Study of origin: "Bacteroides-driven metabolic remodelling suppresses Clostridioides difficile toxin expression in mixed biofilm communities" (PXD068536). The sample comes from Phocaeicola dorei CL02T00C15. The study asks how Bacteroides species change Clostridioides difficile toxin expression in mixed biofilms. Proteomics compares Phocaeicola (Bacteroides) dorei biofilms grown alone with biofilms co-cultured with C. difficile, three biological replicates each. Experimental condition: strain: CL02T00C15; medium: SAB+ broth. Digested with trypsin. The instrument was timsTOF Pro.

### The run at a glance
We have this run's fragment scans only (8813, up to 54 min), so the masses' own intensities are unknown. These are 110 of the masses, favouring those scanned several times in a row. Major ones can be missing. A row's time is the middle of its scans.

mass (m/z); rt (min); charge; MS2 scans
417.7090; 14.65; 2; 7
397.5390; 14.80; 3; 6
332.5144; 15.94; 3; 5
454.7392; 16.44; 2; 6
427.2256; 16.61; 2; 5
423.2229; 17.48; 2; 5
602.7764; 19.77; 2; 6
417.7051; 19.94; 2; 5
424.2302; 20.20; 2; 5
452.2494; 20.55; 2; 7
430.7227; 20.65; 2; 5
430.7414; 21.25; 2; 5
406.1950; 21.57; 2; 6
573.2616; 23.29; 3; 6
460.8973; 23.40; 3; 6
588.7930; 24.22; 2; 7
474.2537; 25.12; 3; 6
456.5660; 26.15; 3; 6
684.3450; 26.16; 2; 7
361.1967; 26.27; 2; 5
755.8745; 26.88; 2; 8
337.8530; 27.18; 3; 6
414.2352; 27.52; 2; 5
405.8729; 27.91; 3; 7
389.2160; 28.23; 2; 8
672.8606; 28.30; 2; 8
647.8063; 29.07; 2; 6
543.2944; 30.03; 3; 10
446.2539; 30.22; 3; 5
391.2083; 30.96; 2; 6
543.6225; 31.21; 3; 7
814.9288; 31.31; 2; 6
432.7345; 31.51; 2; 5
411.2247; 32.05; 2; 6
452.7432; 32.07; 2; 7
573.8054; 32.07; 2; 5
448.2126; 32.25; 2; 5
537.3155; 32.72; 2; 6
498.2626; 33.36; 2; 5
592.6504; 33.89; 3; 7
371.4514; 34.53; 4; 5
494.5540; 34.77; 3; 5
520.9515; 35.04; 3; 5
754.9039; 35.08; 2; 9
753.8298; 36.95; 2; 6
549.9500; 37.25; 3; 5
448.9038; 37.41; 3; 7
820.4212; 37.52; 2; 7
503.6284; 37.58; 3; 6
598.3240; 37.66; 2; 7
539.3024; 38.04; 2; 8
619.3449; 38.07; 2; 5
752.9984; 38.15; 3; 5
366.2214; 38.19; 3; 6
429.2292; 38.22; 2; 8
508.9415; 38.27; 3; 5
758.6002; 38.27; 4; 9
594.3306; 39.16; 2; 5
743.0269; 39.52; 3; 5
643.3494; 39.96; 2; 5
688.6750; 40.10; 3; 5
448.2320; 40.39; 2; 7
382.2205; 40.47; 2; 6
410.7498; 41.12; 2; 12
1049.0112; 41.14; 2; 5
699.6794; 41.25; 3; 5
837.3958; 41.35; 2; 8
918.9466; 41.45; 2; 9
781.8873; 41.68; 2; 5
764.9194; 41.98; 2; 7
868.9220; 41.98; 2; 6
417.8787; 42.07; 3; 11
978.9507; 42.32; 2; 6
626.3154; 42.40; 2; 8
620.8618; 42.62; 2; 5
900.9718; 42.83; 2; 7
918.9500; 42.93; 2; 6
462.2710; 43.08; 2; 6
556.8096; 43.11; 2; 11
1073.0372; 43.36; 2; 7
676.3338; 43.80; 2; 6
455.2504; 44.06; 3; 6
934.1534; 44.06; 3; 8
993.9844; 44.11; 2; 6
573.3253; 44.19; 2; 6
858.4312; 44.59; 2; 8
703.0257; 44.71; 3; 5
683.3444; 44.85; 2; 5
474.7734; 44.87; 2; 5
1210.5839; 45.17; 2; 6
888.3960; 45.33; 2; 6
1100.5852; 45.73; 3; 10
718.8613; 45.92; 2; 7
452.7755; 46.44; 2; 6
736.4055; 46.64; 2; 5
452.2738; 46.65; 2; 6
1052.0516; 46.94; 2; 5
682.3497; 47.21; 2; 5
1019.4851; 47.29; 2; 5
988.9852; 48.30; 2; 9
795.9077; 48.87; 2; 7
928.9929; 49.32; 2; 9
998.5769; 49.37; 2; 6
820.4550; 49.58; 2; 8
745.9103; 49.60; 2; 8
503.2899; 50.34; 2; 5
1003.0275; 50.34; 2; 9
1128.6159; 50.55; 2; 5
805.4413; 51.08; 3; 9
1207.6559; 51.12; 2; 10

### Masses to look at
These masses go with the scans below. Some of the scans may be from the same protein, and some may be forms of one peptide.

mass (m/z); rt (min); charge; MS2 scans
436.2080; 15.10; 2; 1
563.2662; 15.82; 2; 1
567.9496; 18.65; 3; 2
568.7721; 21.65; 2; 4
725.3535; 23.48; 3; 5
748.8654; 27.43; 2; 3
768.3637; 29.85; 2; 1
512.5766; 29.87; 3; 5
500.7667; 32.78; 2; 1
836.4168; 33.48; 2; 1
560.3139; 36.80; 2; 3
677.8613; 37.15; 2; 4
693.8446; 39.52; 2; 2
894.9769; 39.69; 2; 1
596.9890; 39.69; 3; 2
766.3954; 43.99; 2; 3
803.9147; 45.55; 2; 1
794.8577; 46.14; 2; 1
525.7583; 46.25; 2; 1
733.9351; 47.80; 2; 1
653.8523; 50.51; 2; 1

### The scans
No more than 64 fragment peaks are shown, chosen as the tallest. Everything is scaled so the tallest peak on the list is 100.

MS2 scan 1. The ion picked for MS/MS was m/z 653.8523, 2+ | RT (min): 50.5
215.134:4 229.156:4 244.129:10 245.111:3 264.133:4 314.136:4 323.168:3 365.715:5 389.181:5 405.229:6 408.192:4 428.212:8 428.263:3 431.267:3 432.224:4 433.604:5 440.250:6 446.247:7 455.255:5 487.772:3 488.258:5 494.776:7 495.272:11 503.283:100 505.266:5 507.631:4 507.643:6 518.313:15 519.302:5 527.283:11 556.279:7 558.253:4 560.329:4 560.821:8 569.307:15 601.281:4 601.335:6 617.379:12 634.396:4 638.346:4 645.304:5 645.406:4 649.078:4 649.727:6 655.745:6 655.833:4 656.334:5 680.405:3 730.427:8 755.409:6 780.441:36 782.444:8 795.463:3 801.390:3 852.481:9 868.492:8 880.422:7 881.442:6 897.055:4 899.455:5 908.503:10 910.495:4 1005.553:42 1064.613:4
Rank 1: MGIPQYVLMVR
Chance of being right: 0.99
Ions assigned: y8++ 503.283; y8 1005.553; y6 780.441; y4 518.313; y5 617.379; y7 908.503; y7-NH3++ 446.247; y8-NH3++ 494.776; int. PQYVL 601.335; y3 405.229; int. PQY 389.181

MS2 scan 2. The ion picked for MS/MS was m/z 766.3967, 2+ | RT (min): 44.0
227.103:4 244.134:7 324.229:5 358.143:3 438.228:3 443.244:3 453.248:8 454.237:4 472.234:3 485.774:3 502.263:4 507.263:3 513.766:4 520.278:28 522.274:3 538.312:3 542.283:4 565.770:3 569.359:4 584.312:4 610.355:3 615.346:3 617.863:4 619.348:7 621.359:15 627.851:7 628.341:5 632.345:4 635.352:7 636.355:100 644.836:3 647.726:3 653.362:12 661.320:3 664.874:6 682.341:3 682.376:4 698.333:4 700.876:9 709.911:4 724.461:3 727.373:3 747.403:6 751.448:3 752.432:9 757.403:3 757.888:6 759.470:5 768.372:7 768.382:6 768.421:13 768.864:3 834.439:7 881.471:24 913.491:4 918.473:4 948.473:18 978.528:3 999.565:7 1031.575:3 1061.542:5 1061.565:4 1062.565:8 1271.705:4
Rank 1: MEPIINSQVPEFK
Chance of being right: 0.99
Ions assigned: y11++ 636.355; y4 520.278; y8 948.473; int. PIINSQ 653.362; y12++ 700.876; y5 619.348; y7 834.439; y6 747.403; prec-NH3++ 757.888; int. PII 324.229; int. EP 227.103; b5 584.312; y11 1271.705; y4-H2O 502.263; y9 1061.565; y9-H2O++ 522.274; b3 358.143

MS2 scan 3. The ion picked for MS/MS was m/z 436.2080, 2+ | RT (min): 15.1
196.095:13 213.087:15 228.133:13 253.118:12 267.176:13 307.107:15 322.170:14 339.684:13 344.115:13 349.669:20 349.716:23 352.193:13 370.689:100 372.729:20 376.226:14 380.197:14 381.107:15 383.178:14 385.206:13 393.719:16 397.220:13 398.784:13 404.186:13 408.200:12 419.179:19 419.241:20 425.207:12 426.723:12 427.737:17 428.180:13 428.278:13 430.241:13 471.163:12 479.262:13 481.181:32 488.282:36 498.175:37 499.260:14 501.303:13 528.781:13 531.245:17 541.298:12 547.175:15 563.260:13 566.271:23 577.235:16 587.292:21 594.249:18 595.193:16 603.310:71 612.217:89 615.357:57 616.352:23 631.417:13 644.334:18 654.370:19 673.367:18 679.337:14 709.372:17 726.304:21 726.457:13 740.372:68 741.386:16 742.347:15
Rank 1: MHDNNLK
Chance of being right: 0.95
Ions assigned: y6++ 370.689; b5 612.217; y5 603.310; y6 740.372; b4 498.175; y4 488.282; int. HDNN 481.181; b5-NH3 595.193

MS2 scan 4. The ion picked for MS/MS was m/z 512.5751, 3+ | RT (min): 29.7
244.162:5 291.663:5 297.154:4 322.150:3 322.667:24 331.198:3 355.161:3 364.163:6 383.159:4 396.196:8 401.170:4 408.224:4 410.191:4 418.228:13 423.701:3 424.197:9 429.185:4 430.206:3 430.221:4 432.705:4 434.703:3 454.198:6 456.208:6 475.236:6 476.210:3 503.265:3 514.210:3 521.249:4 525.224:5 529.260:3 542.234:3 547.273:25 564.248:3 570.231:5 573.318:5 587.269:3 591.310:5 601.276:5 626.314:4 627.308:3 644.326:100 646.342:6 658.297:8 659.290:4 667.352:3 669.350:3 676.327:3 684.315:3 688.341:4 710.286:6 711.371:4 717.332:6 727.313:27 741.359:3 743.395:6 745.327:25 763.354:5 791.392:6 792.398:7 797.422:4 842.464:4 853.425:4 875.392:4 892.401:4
Rank 1: TTHNFGSFPESSPK
Chance of being right: 0.99
Ions assigned: y6 644.326; b7-H2O 727.313; b7 745.327; y5 547.273; y6++ 322.667; y4 418.228; y7++ 396.196; b6 658.297; b4 454.198; a7 717.332; y7 791.392; b7-H2O++ 364.163; y2 244.162; b5 601.276; int. PESS 401.170; b8 892.401; y6-H2O 626.314; b3-H2O 322.150; y5-H2O 529.260; y3 331.198; y6-NH3 627.308

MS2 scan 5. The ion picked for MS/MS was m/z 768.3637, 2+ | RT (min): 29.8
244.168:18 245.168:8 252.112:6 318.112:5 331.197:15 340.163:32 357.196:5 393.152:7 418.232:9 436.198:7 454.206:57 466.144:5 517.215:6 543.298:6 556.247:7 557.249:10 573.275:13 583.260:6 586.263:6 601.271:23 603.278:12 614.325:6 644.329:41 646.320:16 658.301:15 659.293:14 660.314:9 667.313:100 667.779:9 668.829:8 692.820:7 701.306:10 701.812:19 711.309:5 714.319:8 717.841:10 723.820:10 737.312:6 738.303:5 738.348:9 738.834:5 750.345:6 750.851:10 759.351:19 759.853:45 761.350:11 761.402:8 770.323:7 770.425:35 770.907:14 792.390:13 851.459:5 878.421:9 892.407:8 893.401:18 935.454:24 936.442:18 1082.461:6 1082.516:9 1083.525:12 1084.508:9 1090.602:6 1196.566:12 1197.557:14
Same neutral mass as scan 4, in a different charge state and at about the same time. Shared peaks include scan 4's b4, b5, b6, b8, y2, y3, y4 and y6.
Rank 1: TTHNFGSFPESSPK
Chance of being right: 0.99
Ions assigned: y12++ 667.313; b4 454.206; prec-NH3++ 759.853; y6 644.329; b3 340.163; y9 935.454; b5 601.271; prec-H2O++ 759.351; y2 244.168; y3 331.197; b6 658.301; y10 13C 1083.525; b11++ 603.278; y11 1196.566; y13++ 717.841; y4 418.232; y8 878.421; y10 1082.516; b8 892.407; b4-H2O 436.198; int. HN 252.112; b5-H2O 583.260

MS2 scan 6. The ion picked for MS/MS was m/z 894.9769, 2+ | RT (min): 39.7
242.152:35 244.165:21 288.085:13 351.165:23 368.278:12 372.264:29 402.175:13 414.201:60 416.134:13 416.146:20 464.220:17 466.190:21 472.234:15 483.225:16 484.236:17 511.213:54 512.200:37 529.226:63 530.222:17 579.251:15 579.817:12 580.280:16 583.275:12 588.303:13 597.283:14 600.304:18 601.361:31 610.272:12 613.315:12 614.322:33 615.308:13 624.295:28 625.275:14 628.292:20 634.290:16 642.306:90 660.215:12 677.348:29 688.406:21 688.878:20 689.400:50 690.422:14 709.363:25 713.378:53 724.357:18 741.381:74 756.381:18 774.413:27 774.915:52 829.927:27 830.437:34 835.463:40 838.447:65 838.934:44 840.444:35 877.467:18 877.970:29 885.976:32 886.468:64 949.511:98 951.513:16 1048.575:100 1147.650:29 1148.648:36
Rank 1: LQGDDLVVNFSQTKPK
Chance of being right: 0.99
Ions assigned: y9 1048.575; y8 949.511; b6 642.306; b7 741.381; y15++ 838.447; prec-NH3++ 886.468; b5 529.226; b4 414.201; b5-H2O 511.213; y7 835.463; b5-NH3 512.200; y10 13C 1148.648; b8 840.444; b2 242.152; prec-H2O++ 885.976; y5 601.361; y10 1147.650; y3 372.264; b6-H2O 624.295; y15-NH3++ 829.927; y14++ 774.413; y2 244.165; y6 688.406; b7-NH3 724.357; b6-NH3 625.275; int. GDD 288.085

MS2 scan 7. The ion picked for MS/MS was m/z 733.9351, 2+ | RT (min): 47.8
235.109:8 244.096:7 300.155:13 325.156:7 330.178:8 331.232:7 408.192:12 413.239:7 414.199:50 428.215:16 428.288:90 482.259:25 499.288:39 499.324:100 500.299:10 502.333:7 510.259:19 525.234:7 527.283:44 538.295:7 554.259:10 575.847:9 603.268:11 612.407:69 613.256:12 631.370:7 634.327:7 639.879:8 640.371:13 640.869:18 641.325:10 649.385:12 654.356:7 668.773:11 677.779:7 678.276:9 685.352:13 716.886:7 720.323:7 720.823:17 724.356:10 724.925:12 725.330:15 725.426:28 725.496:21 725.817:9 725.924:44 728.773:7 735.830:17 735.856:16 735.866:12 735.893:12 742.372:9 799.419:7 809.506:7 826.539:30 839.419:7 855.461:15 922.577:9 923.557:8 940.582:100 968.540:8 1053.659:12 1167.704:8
Rank 1: AVENINTLIAPALK
Chance of being right: 0.99
Ions assigned: y9 940.582; y5 499.324; y4 428.288; y6 612.407; b4 414.199; b5 527.283; a5 499.288; y8 826.539; y7 725.496; b5-NH3 510.259; y12-NH3++ 13C 640.869; b8 855.461; b3 300.155; y12-NH3++ 640.371; y10 1053.659; prec-H2O++ 724.925; b7-H2O 724.356; b6 641.325; b7 742.372; y11-NH3++ 575.847; y9-H2O 922.577; y12-H2O++ 639.879; y9-NH3 923.557; y11 1167.704; b9 968.540; y3 331.232; y8-NH3 809.506

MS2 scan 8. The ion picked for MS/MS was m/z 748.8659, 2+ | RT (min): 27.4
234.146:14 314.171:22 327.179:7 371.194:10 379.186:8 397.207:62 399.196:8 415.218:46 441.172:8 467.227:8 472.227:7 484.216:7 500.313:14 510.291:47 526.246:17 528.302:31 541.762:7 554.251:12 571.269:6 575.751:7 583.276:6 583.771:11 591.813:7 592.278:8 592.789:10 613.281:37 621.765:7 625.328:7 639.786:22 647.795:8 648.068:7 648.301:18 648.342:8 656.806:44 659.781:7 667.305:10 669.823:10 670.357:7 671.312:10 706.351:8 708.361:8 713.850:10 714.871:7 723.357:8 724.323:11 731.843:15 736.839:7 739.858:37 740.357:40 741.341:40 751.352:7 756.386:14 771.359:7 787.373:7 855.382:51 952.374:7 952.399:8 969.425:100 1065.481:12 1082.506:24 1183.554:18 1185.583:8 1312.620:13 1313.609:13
Rank 1: AIETLNNQSEYSK
Chance of being right: 0.99
Ions assigned: y8 969.425; y3 397.207; y7 855.382; b5-H2O 510.291; b4 415.218; y11++ 656.806; y6 741.341; prec-NH3++ 740.357; prec-H2O++ 739.858; y5 613.281; b5 528.302; y9 1082.506; b3 314.171; y10 1183.554; y4 526.246; b7 756.386; y2 234.146; y9-NH3 1065.481; y10-NH3++ 583.771; y8-NH3 952.399; y11-H2O++ 647.795; y10++ 592.278; y9++ 541.762; y10-H2O++ 583.276

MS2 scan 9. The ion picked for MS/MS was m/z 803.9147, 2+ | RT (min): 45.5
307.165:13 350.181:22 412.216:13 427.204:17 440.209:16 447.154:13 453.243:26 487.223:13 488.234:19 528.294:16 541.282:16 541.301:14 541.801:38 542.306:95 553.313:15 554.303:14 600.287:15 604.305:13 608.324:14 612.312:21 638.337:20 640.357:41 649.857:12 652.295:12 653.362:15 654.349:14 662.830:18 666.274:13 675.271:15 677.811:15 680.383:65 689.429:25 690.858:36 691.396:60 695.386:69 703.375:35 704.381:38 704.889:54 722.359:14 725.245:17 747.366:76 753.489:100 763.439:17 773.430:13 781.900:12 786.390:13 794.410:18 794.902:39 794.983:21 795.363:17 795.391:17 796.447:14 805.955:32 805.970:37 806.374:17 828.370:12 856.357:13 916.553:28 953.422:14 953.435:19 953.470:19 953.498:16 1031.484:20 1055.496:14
Rank 1: IPNDLTSYVSDNLR
Chance of being right: 0.90
Ions assigned: y13++ 747.366; prec-H2O++ 794.902; y6 703.375; y8 953.470; prec-NH3++ 795.391; b4 440.209; b6 654.349; y5 604.305; a4 412.216

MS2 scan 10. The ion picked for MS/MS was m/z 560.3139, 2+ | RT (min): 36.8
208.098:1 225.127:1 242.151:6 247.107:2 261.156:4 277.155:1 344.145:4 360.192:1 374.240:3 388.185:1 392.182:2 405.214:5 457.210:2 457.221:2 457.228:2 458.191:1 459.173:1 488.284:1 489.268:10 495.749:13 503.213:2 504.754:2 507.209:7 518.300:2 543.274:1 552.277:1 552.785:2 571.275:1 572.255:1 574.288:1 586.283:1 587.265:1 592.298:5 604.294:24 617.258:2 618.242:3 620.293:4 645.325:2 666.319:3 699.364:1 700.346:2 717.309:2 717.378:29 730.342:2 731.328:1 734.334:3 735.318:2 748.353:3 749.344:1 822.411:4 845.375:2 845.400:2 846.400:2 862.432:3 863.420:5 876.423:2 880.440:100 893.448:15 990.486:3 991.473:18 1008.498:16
Rank 1: LIAGVNETFR
Chance of being right: 0.90
Ions assigned: y8 893.448; y7 822.411; y6-NH3 748.353; y5 666.319; y8-NH3 876.423; y4 552.277
Further peaks fit a co-eluting peptide: IQYLDDLNK, charge 2, m/z 561.30; its peaks: b2 242.151; y2 261.156; y3 374.240; b3 405.214; y4 489.268; b4 518.300; y5 604.294; y6 717.378; y7 880.440; y8 1008.498

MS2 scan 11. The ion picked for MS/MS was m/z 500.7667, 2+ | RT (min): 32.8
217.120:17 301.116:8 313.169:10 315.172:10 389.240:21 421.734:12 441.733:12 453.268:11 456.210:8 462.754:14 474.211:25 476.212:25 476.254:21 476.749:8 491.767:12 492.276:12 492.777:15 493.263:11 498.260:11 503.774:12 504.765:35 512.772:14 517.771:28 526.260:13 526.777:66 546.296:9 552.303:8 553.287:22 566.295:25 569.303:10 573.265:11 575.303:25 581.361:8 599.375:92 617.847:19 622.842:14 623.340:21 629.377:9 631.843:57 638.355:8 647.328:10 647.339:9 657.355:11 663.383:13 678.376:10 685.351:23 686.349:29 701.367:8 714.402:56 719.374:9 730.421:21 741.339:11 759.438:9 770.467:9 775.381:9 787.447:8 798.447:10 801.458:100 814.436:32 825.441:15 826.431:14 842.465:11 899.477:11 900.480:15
Rank 1: TGQDPLELK
Chance of being right: 0.99
Ions assigned: y5 599.375; y6 714.402; y3 389.240; y7-NH3 825.441; y7++ 421.734; prec-H2O++ 491.767; y8-NH3++ 441.733; y8 899.477; b7 741.339; int. PLEL 453.268; y7 842.465; y5-H2O 581.361; int. GQD 301.116

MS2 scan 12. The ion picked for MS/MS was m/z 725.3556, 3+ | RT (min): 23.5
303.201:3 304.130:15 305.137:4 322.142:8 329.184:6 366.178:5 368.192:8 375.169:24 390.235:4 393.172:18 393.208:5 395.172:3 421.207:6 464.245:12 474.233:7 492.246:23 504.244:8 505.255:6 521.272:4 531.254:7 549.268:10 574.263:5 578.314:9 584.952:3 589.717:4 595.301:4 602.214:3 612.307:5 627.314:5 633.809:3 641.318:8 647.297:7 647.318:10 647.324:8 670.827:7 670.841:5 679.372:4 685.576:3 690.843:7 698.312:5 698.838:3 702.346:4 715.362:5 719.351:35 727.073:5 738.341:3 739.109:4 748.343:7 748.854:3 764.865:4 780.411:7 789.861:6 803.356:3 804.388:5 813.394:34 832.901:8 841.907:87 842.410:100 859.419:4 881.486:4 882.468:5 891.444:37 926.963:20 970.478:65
Rank 1: AYSAVGPSTSKDETTTTSSGVK
Chance of being right: 0.99
Ions assigned: y17++ 13C 842.410; y17++ 841.907; y20++ 970.478; y18++ 891.444; prec-H2O+++ 719.351; y16++ 813.394; b4-H2O 375.169; b5 492.246; y19++ 926.963; b4 393.172; b3-H2O 304.130; y20+++ 647.318; b6 549.268; y6 578.314; y17-H2O++ 832.901; b3 322.142; b5-H2O 474.233; b6-H2O 531.254; b13++ 647.297; y13++ 670.827; b15++ 748.343; y8 780.411; int. YSAV 421.207; b16-H2O++ 789.861; b12-NH3++ 574.263; y16-H2O++ 804.388; y12++ 627.314; y15++ 764.865; y4 390.235; a6 521.272; y7 679.372; y3 303.201

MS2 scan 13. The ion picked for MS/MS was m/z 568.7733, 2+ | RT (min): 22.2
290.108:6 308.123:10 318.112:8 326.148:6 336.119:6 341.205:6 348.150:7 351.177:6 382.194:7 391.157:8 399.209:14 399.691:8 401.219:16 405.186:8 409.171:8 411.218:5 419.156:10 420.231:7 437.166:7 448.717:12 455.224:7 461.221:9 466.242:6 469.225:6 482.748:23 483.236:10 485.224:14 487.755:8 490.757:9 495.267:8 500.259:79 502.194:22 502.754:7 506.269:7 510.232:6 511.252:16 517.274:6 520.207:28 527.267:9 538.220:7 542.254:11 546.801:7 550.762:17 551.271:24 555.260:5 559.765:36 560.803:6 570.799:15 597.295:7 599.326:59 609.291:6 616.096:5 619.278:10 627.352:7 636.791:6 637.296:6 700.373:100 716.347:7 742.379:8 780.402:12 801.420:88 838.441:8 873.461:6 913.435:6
Rank 1: N[Deamidated]GYTTVTSHR
Chance of being right: 0.99
Ions assigned: y6 700.373; y7 801.420; y4 500.259; y5 599.326; prec-H2O++ 559.765; b5-H2O 520.207; y8++ 482.748; y7++ 401.219; y9++ 511.252; y3 399.209; a3 308.123; b4-H2O 419.156; b6-H2O 619.278; y4-NH3 483.236; b3-H2O 318.112; a4 409.171; b4 437.166; b5 538.220; b3 336.119; int. TSH 326.148

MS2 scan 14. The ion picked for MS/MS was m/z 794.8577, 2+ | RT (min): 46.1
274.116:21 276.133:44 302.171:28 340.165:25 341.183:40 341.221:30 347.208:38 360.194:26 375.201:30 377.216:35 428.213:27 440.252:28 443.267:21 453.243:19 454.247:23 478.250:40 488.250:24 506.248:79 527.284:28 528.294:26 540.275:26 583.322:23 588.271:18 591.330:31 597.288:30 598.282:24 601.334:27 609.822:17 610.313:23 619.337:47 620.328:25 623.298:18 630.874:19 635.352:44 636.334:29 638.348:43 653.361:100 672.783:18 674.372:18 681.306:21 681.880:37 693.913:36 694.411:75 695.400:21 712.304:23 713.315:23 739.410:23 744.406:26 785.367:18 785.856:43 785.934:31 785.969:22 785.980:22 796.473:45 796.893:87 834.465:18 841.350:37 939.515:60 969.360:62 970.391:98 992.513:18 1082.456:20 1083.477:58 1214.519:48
Rank 1: AFGVMIEEDGMAYR
Chance of being right: 0.99
Ions assigned: y8 970.391; b5 506.248; y9 1083.477; y10 1214.519; b6 619.337; b3 276.133; prec-H2O++ 785.856; a5 478.250; a4 347.208; y7 841.350; a6 591.330; y5 597.288; b4 375.201; y6 712.304

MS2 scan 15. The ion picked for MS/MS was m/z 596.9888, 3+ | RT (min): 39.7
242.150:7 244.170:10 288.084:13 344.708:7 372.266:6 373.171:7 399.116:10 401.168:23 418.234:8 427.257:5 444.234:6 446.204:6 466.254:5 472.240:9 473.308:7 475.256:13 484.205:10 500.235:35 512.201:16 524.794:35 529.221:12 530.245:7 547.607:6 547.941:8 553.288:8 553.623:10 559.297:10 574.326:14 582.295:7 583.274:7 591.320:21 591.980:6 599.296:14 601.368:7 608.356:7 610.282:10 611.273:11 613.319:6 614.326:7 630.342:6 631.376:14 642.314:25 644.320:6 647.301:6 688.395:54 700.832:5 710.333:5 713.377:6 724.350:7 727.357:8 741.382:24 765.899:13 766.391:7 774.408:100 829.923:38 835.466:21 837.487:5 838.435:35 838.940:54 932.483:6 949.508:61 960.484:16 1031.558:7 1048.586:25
Same neutral mass as scan 6, in a different charge state and at about the same time. The peaks in common include that scan's y3, y5, y6, y7, y8, y9, y14++ and y15++.
Rank 1: LQGDDLVVNFSQTKPK
Chance of being right: 0.99
Ions assigned: y14++ 774.408; y8 949.508; y15++ 13C 838.940; y6 688.395; y15-NH3++ 829.923; y15++ 838.435; y9++ 524.794; b6 642.314; y9 1048.586; b7 741.382; int. GDDL 401.168; y7 835.466; prec-NH3+++ 591.320; b5-NH3 512.201; y10++ 574.326; y14-NH3++ 765.899; y8++ 475.256; int. GDD 288.084; b5 529.221; y15+++ 559.297; y2 244.170; y7++ 418.234; y5 601.368; b7-NH3 724.350; b2 242.150; y9-NH3 1031.558; y4 473.308; y6++ 344.708; y3 372.266; y8-NH3 932.483; int. DLVV 427.257; y8-H2O++ 466.254

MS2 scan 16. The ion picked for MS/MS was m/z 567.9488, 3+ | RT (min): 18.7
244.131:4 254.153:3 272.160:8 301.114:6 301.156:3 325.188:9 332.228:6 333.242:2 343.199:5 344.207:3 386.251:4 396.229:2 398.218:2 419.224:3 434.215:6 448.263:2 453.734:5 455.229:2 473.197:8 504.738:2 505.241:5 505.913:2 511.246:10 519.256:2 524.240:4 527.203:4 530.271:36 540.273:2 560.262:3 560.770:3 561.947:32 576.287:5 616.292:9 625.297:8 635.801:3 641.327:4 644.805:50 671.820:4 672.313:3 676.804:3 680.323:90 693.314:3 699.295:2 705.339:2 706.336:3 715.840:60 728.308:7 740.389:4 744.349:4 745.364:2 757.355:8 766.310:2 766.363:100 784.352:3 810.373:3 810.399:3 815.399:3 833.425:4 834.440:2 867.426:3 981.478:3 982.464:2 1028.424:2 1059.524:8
Rank 1: GITAAGGDPEKEEDGKK
Chance of being right: 0.99
Ions assigned: y15++ 766.363; y13++ 680.323; y14++ 715.840; y12++ 644.805; y9++ 530.271; prec-H2O+++ 561.947; y15+++ 511.246; b4-H2O 325.188; y11++ 616.292; y15-H2O++ 757.355; y9 1059.524; b8-H2O 625.297; b3 272.160; int. PEKEED 728.308; int. AGGD 301.114; y3 332.228; b4 343.199; y5 576.287; y13-NH3++ 671.820; y7 833.425; b3-H2O 254.153; y12-H2O++ 635.801; b14-H2O++ 676.804; y6 705.339; b5-H2O 396.229

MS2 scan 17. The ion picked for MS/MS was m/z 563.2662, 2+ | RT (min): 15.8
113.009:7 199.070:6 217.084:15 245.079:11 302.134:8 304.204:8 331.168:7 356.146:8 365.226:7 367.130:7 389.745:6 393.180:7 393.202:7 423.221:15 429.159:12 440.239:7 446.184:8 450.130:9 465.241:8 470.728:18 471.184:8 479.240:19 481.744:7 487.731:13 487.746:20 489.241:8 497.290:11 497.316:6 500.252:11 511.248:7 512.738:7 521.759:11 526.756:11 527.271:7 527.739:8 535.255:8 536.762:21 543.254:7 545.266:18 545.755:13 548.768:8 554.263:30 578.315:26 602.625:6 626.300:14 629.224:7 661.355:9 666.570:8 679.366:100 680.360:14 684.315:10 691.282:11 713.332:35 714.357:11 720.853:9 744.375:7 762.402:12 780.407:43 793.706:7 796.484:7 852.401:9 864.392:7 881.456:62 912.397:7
Compared with scan 12, this peptide measures about 1048.53 Da lighter. The peaks in common include scan 12's y6, y7 and y8.
Rank 1: DETTTTSSGVK
Chance of being right: 0.90
Ions assigned: y7 679.366; y9 881.456; y8 780.407; prec-H2O++ 554.263; y6 578.315; a2 217.084; y8-H2O 762.402; b4-H2O 429.159; b2 245.079; y7-H2O 661.355

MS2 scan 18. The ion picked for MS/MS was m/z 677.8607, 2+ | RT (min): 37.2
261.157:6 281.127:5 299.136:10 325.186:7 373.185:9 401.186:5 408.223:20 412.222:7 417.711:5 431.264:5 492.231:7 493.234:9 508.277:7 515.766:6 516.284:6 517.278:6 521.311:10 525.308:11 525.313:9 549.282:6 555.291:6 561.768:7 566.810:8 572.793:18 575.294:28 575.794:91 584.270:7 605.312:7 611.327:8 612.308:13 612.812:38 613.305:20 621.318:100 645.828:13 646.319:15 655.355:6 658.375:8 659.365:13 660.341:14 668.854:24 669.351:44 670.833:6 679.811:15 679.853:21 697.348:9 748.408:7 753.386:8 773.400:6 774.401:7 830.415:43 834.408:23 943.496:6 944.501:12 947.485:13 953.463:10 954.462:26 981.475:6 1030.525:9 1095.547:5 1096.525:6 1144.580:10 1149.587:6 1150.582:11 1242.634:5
Rank 1: LPNSLGDHIFNK
Chance of being right: 0.99
Ions assigned: y11++ 621.318; prec-NH3++ 669.351; y7 830.415; y11-NH3++ 612.812; prec-H2O++ 668.854; b8 834.408; y3 408.223; y10++ 572.793; b9 947.485; y11-H2O++ 612.308; b5 525.308; y4 521.311; y10 1144.580; int. PNS 299.136; y9 1030.525; b7 697.348; y5 658.375; int. PNSLGD 584.270; b4 412.222; b3 325.186; b5-NH3 508.277; y2 261.157; y8 943.496; y9++ 515.766; y6 773.400; int. PNS-H2O 281.127; b8++ 417.711

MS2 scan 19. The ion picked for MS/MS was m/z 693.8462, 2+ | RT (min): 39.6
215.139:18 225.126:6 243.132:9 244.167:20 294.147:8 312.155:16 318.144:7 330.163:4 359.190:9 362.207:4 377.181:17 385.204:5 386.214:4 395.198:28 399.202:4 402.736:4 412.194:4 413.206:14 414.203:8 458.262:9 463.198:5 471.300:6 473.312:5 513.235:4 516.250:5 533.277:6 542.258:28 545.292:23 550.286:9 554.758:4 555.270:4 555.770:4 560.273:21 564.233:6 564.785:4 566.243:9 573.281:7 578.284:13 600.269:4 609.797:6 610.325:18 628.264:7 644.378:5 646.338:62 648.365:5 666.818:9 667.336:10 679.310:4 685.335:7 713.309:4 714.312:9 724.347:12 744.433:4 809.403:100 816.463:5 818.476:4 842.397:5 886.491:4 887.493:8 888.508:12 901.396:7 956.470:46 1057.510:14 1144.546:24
Rank 1: ELSTFYTSVDPK
Chance of being right: 0.99
Ions assigned: y7 809.403; y6 646.338; y8 956.470; y10 1144.546; y5 545.292; b5-H2O 560.273; y2 244.167; a2 215.139; b3-H2O 312.155; b4-H2O 413.206; y9 1057.510; b5 578.284; y4 458.262; y3 359.190; a5 550.286; b2 243.132; prec-NH3++ 685.335; b2-H2O 225.126; b7 842.397; b3 330.163; int. TFYT 513.235

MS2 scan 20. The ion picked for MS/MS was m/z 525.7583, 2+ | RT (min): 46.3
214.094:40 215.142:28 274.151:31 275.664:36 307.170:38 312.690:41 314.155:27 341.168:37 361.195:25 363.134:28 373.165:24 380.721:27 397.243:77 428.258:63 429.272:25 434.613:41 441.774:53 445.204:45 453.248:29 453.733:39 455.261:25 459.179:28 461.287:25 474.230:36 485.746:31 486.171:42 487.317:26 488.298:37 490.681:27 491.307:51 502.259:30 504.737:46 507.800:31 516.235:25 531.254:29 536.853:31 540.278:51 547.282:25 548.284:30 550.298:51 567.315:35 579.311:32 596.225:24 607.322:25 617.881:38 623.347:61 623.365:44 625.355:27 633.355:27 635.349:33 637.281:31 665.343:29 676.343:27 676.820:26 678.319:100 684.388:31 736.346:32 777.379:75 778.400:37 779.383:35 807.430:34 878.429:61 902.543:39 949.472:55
Rank 1: TATVMWWR
Chance of being right: 0.90
Ions assigned: y4 678.319; y5 777.379; y6 878.429; y7 949.472; y2 361.195; y3 547.282

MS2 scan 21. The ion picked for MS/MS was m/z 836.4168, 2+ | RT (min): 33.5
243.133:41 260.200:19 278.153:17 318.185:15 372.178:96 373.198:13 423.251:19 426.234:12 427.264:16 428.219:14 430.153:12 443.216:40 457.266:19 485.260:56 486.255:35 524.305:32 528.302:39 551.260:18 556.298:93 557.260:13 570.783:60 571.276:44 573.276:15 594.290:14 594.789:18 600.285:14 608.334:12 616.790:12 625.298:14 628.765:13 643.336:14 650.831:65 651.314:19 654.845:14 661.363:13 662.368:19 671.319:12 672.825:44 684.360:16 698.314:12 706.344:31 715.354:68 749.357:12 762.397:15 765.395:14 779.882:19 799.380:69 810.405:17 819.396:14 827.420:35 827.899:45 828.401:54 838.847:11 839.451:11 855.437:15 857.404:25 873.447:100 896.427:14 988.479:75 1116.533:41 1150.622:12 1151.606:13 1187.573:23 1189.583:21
Rank 1: LEELAQDPDHTYLK
Chance of being right: 0.99
Ions assigned: y7 873.447; b3 372.178; b5 556.298; y8 988.479; b7 799.380; y12++ 715.354; y11++ 650.831; b4 485.260; prec-NH3++ 13C 828.401; prec-NH3++ 827.899; b2 243.133; y9 1116.533; int. EELA 443.216; a5 528.302; prec-H2O++ 827.420; y4 524.305; y12-H2O++ 706.344; y10 1187.573; y2 260.200; y13++ 779.882; a4 457.266; y10++ 13C 594.789; b6 684.360; y7-H2O 855.437; y7-H2O++ 428.219; y10++ 594.290; b11++ 625.298; b8 896.427; y5 661.363; b12-NH3++ 698.314

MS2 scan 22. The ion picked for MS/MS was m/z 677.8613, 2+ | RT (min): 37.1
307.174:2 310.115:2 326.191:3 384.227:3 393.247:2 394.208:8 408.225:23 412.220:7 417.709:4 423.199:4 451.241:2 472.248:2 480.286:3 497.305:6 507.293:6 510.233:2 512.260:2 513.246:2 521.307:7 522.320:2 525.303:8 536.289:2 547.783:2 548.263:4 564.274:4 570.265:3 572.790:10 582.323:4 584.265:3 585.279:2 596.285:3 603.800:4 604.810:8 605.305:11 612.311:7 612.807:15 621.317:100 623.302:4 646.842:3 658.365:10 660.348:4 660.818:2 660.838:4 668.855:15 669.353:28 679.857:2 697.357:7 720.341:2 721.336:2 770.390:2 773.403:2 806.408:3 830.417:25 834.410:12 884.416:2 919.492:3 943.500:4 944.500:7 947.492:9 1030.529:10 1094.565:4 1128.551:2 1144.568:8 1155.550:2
Same precursor as scan 18 and at about the same time. Recurring here: that scan's y5, y6, y7, y8, y9, y10, y10++ and y11++.
Rank 1: LPNSLGDHIFNK
Chance of being right: 0.99
Ions assigned: y11++ 621.317; prec-NH3++ 669.353; y7 830.417; y3 408.225; prec-H2O++ 668.855; y11-NH3++ 612.807; b8 834.410; y10++ 572.790; y5 658.365; y9 1030.529; b9 947.492; y10 1144.568; b4-H2O 394.208; b5 525.303; b11++ 604.810; y11-H2O++ 612.311; b4 412.220; y4 521.307; b7 697.357; b5-H2O 507.293; a5 497.305; y8 943.500; b8++ 417.709; b10 1094.565; y10-NH3++ 564.274; int. LGDH 423.199; b6 582.323; b11-NH3++ 596.285; int. PNSLGD 584.265; a4 384.227; int. GDH 310.115; int. DHIF 513.246; b10++ 547.783; y8++ 472.248; int. HIFN 512.260; b3-H2O 307.174; y6 773.403

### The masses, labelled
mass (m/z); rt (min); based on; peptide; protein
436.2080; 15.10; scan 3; MHDNNLK; beta-N-acetylhexosaminidase (A0A858XR42)
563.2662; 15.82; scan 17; DETTTTSSGVK; DUF4270 domain-containing protein (A0AAE4LRG6)
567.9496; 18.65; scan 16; GITAAGGDPEKEEDGKK; DUF4270 domain-containing protein (A0AAE4LRG6)
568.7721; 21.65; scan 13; N[Deamidated]GYTTVTSHR; eno
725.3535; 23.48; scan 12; AYSAVGPSTSKDETTTTSSGVK; DUF4270 domain-containing protein (A0AAE4LRG6)
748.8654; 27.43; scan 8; AIETLNNQSEYSK; PDZ domain-containing protein (A0AB35C295)
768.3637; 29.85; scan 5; TTHNFGSFPESSPK; DUF1573 domain-containing protein (A0A5C6LJD8)
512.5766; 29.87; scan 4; TTHNFGSFPESSPK; DUF1573 domain-containing protein (A0A5C6LJD8)
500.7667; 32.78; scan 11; TGQDPLELK; Family 10 glycosylhydrolase (A0AB35C2Q8)
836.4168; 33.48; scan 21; LEELAQDPDHTYLK; DUF4270 domain-containing protein (A0AAE4LRG6)
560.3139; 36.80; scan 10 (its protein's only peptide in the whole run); LIAGVNETFR; TolC family protein (A0AAX2QYC5) (rests on one peptide)
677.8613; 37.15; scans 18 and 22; LPNSLGDHIFNK; DUF4270 domain-containing protein (A0AAE4LRG6)
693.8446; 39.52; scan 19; ELSTFYTSVDPK; DUF4270 domain-containing protein (A0AAE4LRG6)
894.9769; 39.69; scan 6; LQGDDLVVNFSQTKPK; Beta-D-galactosidase (A0A076IMG5)
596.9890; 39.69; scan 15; LQGDDLVVNFSQTKPK; Beta-D-galactosidase (A0A076IMG5)
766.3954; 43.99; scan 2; MEPIINSQVPEFK; ahpC
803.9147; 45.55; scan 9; IPNDLTSYVSDNLR; PDZ domain-containing protein (A0AB35C295)
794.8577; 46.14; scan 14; AFGVMIEEDGMAYR; ahpC
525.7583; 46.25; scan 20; TATVMWWR; beta-N-acetylhexosaminidase (A0A858XR42)
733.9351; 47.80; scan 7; AVENINTLIAPALK; eno
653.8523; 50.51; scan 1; MGIPQYVLMVR; DUF4270 domain-containing protein (A0AAE4LRG6)

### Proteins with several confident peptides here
- Scans 1, 12, 16, 17, 18, 19, 21 and 22: 7 peptides of DUF4270 domain-containing protein (RVH45_03675, A0AAE4LRG6). These scans cover residues 133-144, 158-179, 189-200, 284-297, 341-351 and 401-417 of its 476 residues.
- Scans 2 and 14: 2 peptides of Alkyl hydroperoxide reductase C (ahpC, A0A076IYD0). These scans cover residues 1-13 and 108-121 of its 188 residues.
- Scans 3 and 20: 2 peptides of beta-N-acetylhexosaminidase (GKD17_16755, A0A858XR42). These scans cover residues 371-377 and 415-422 of its 768 residues.
- Scans 7 and 13: 2 peptides of Enolase (eno, A0A5C6KHF9). These scans cover residues 66-79 and 360-369 of its 431 residues.
- Scans 8 and 9: 2 peptides of PDZ domain-containing protein (KSU80_03210, A0AB35C295). These scans cover residues 147-160 and 546-558 of its 564 residues.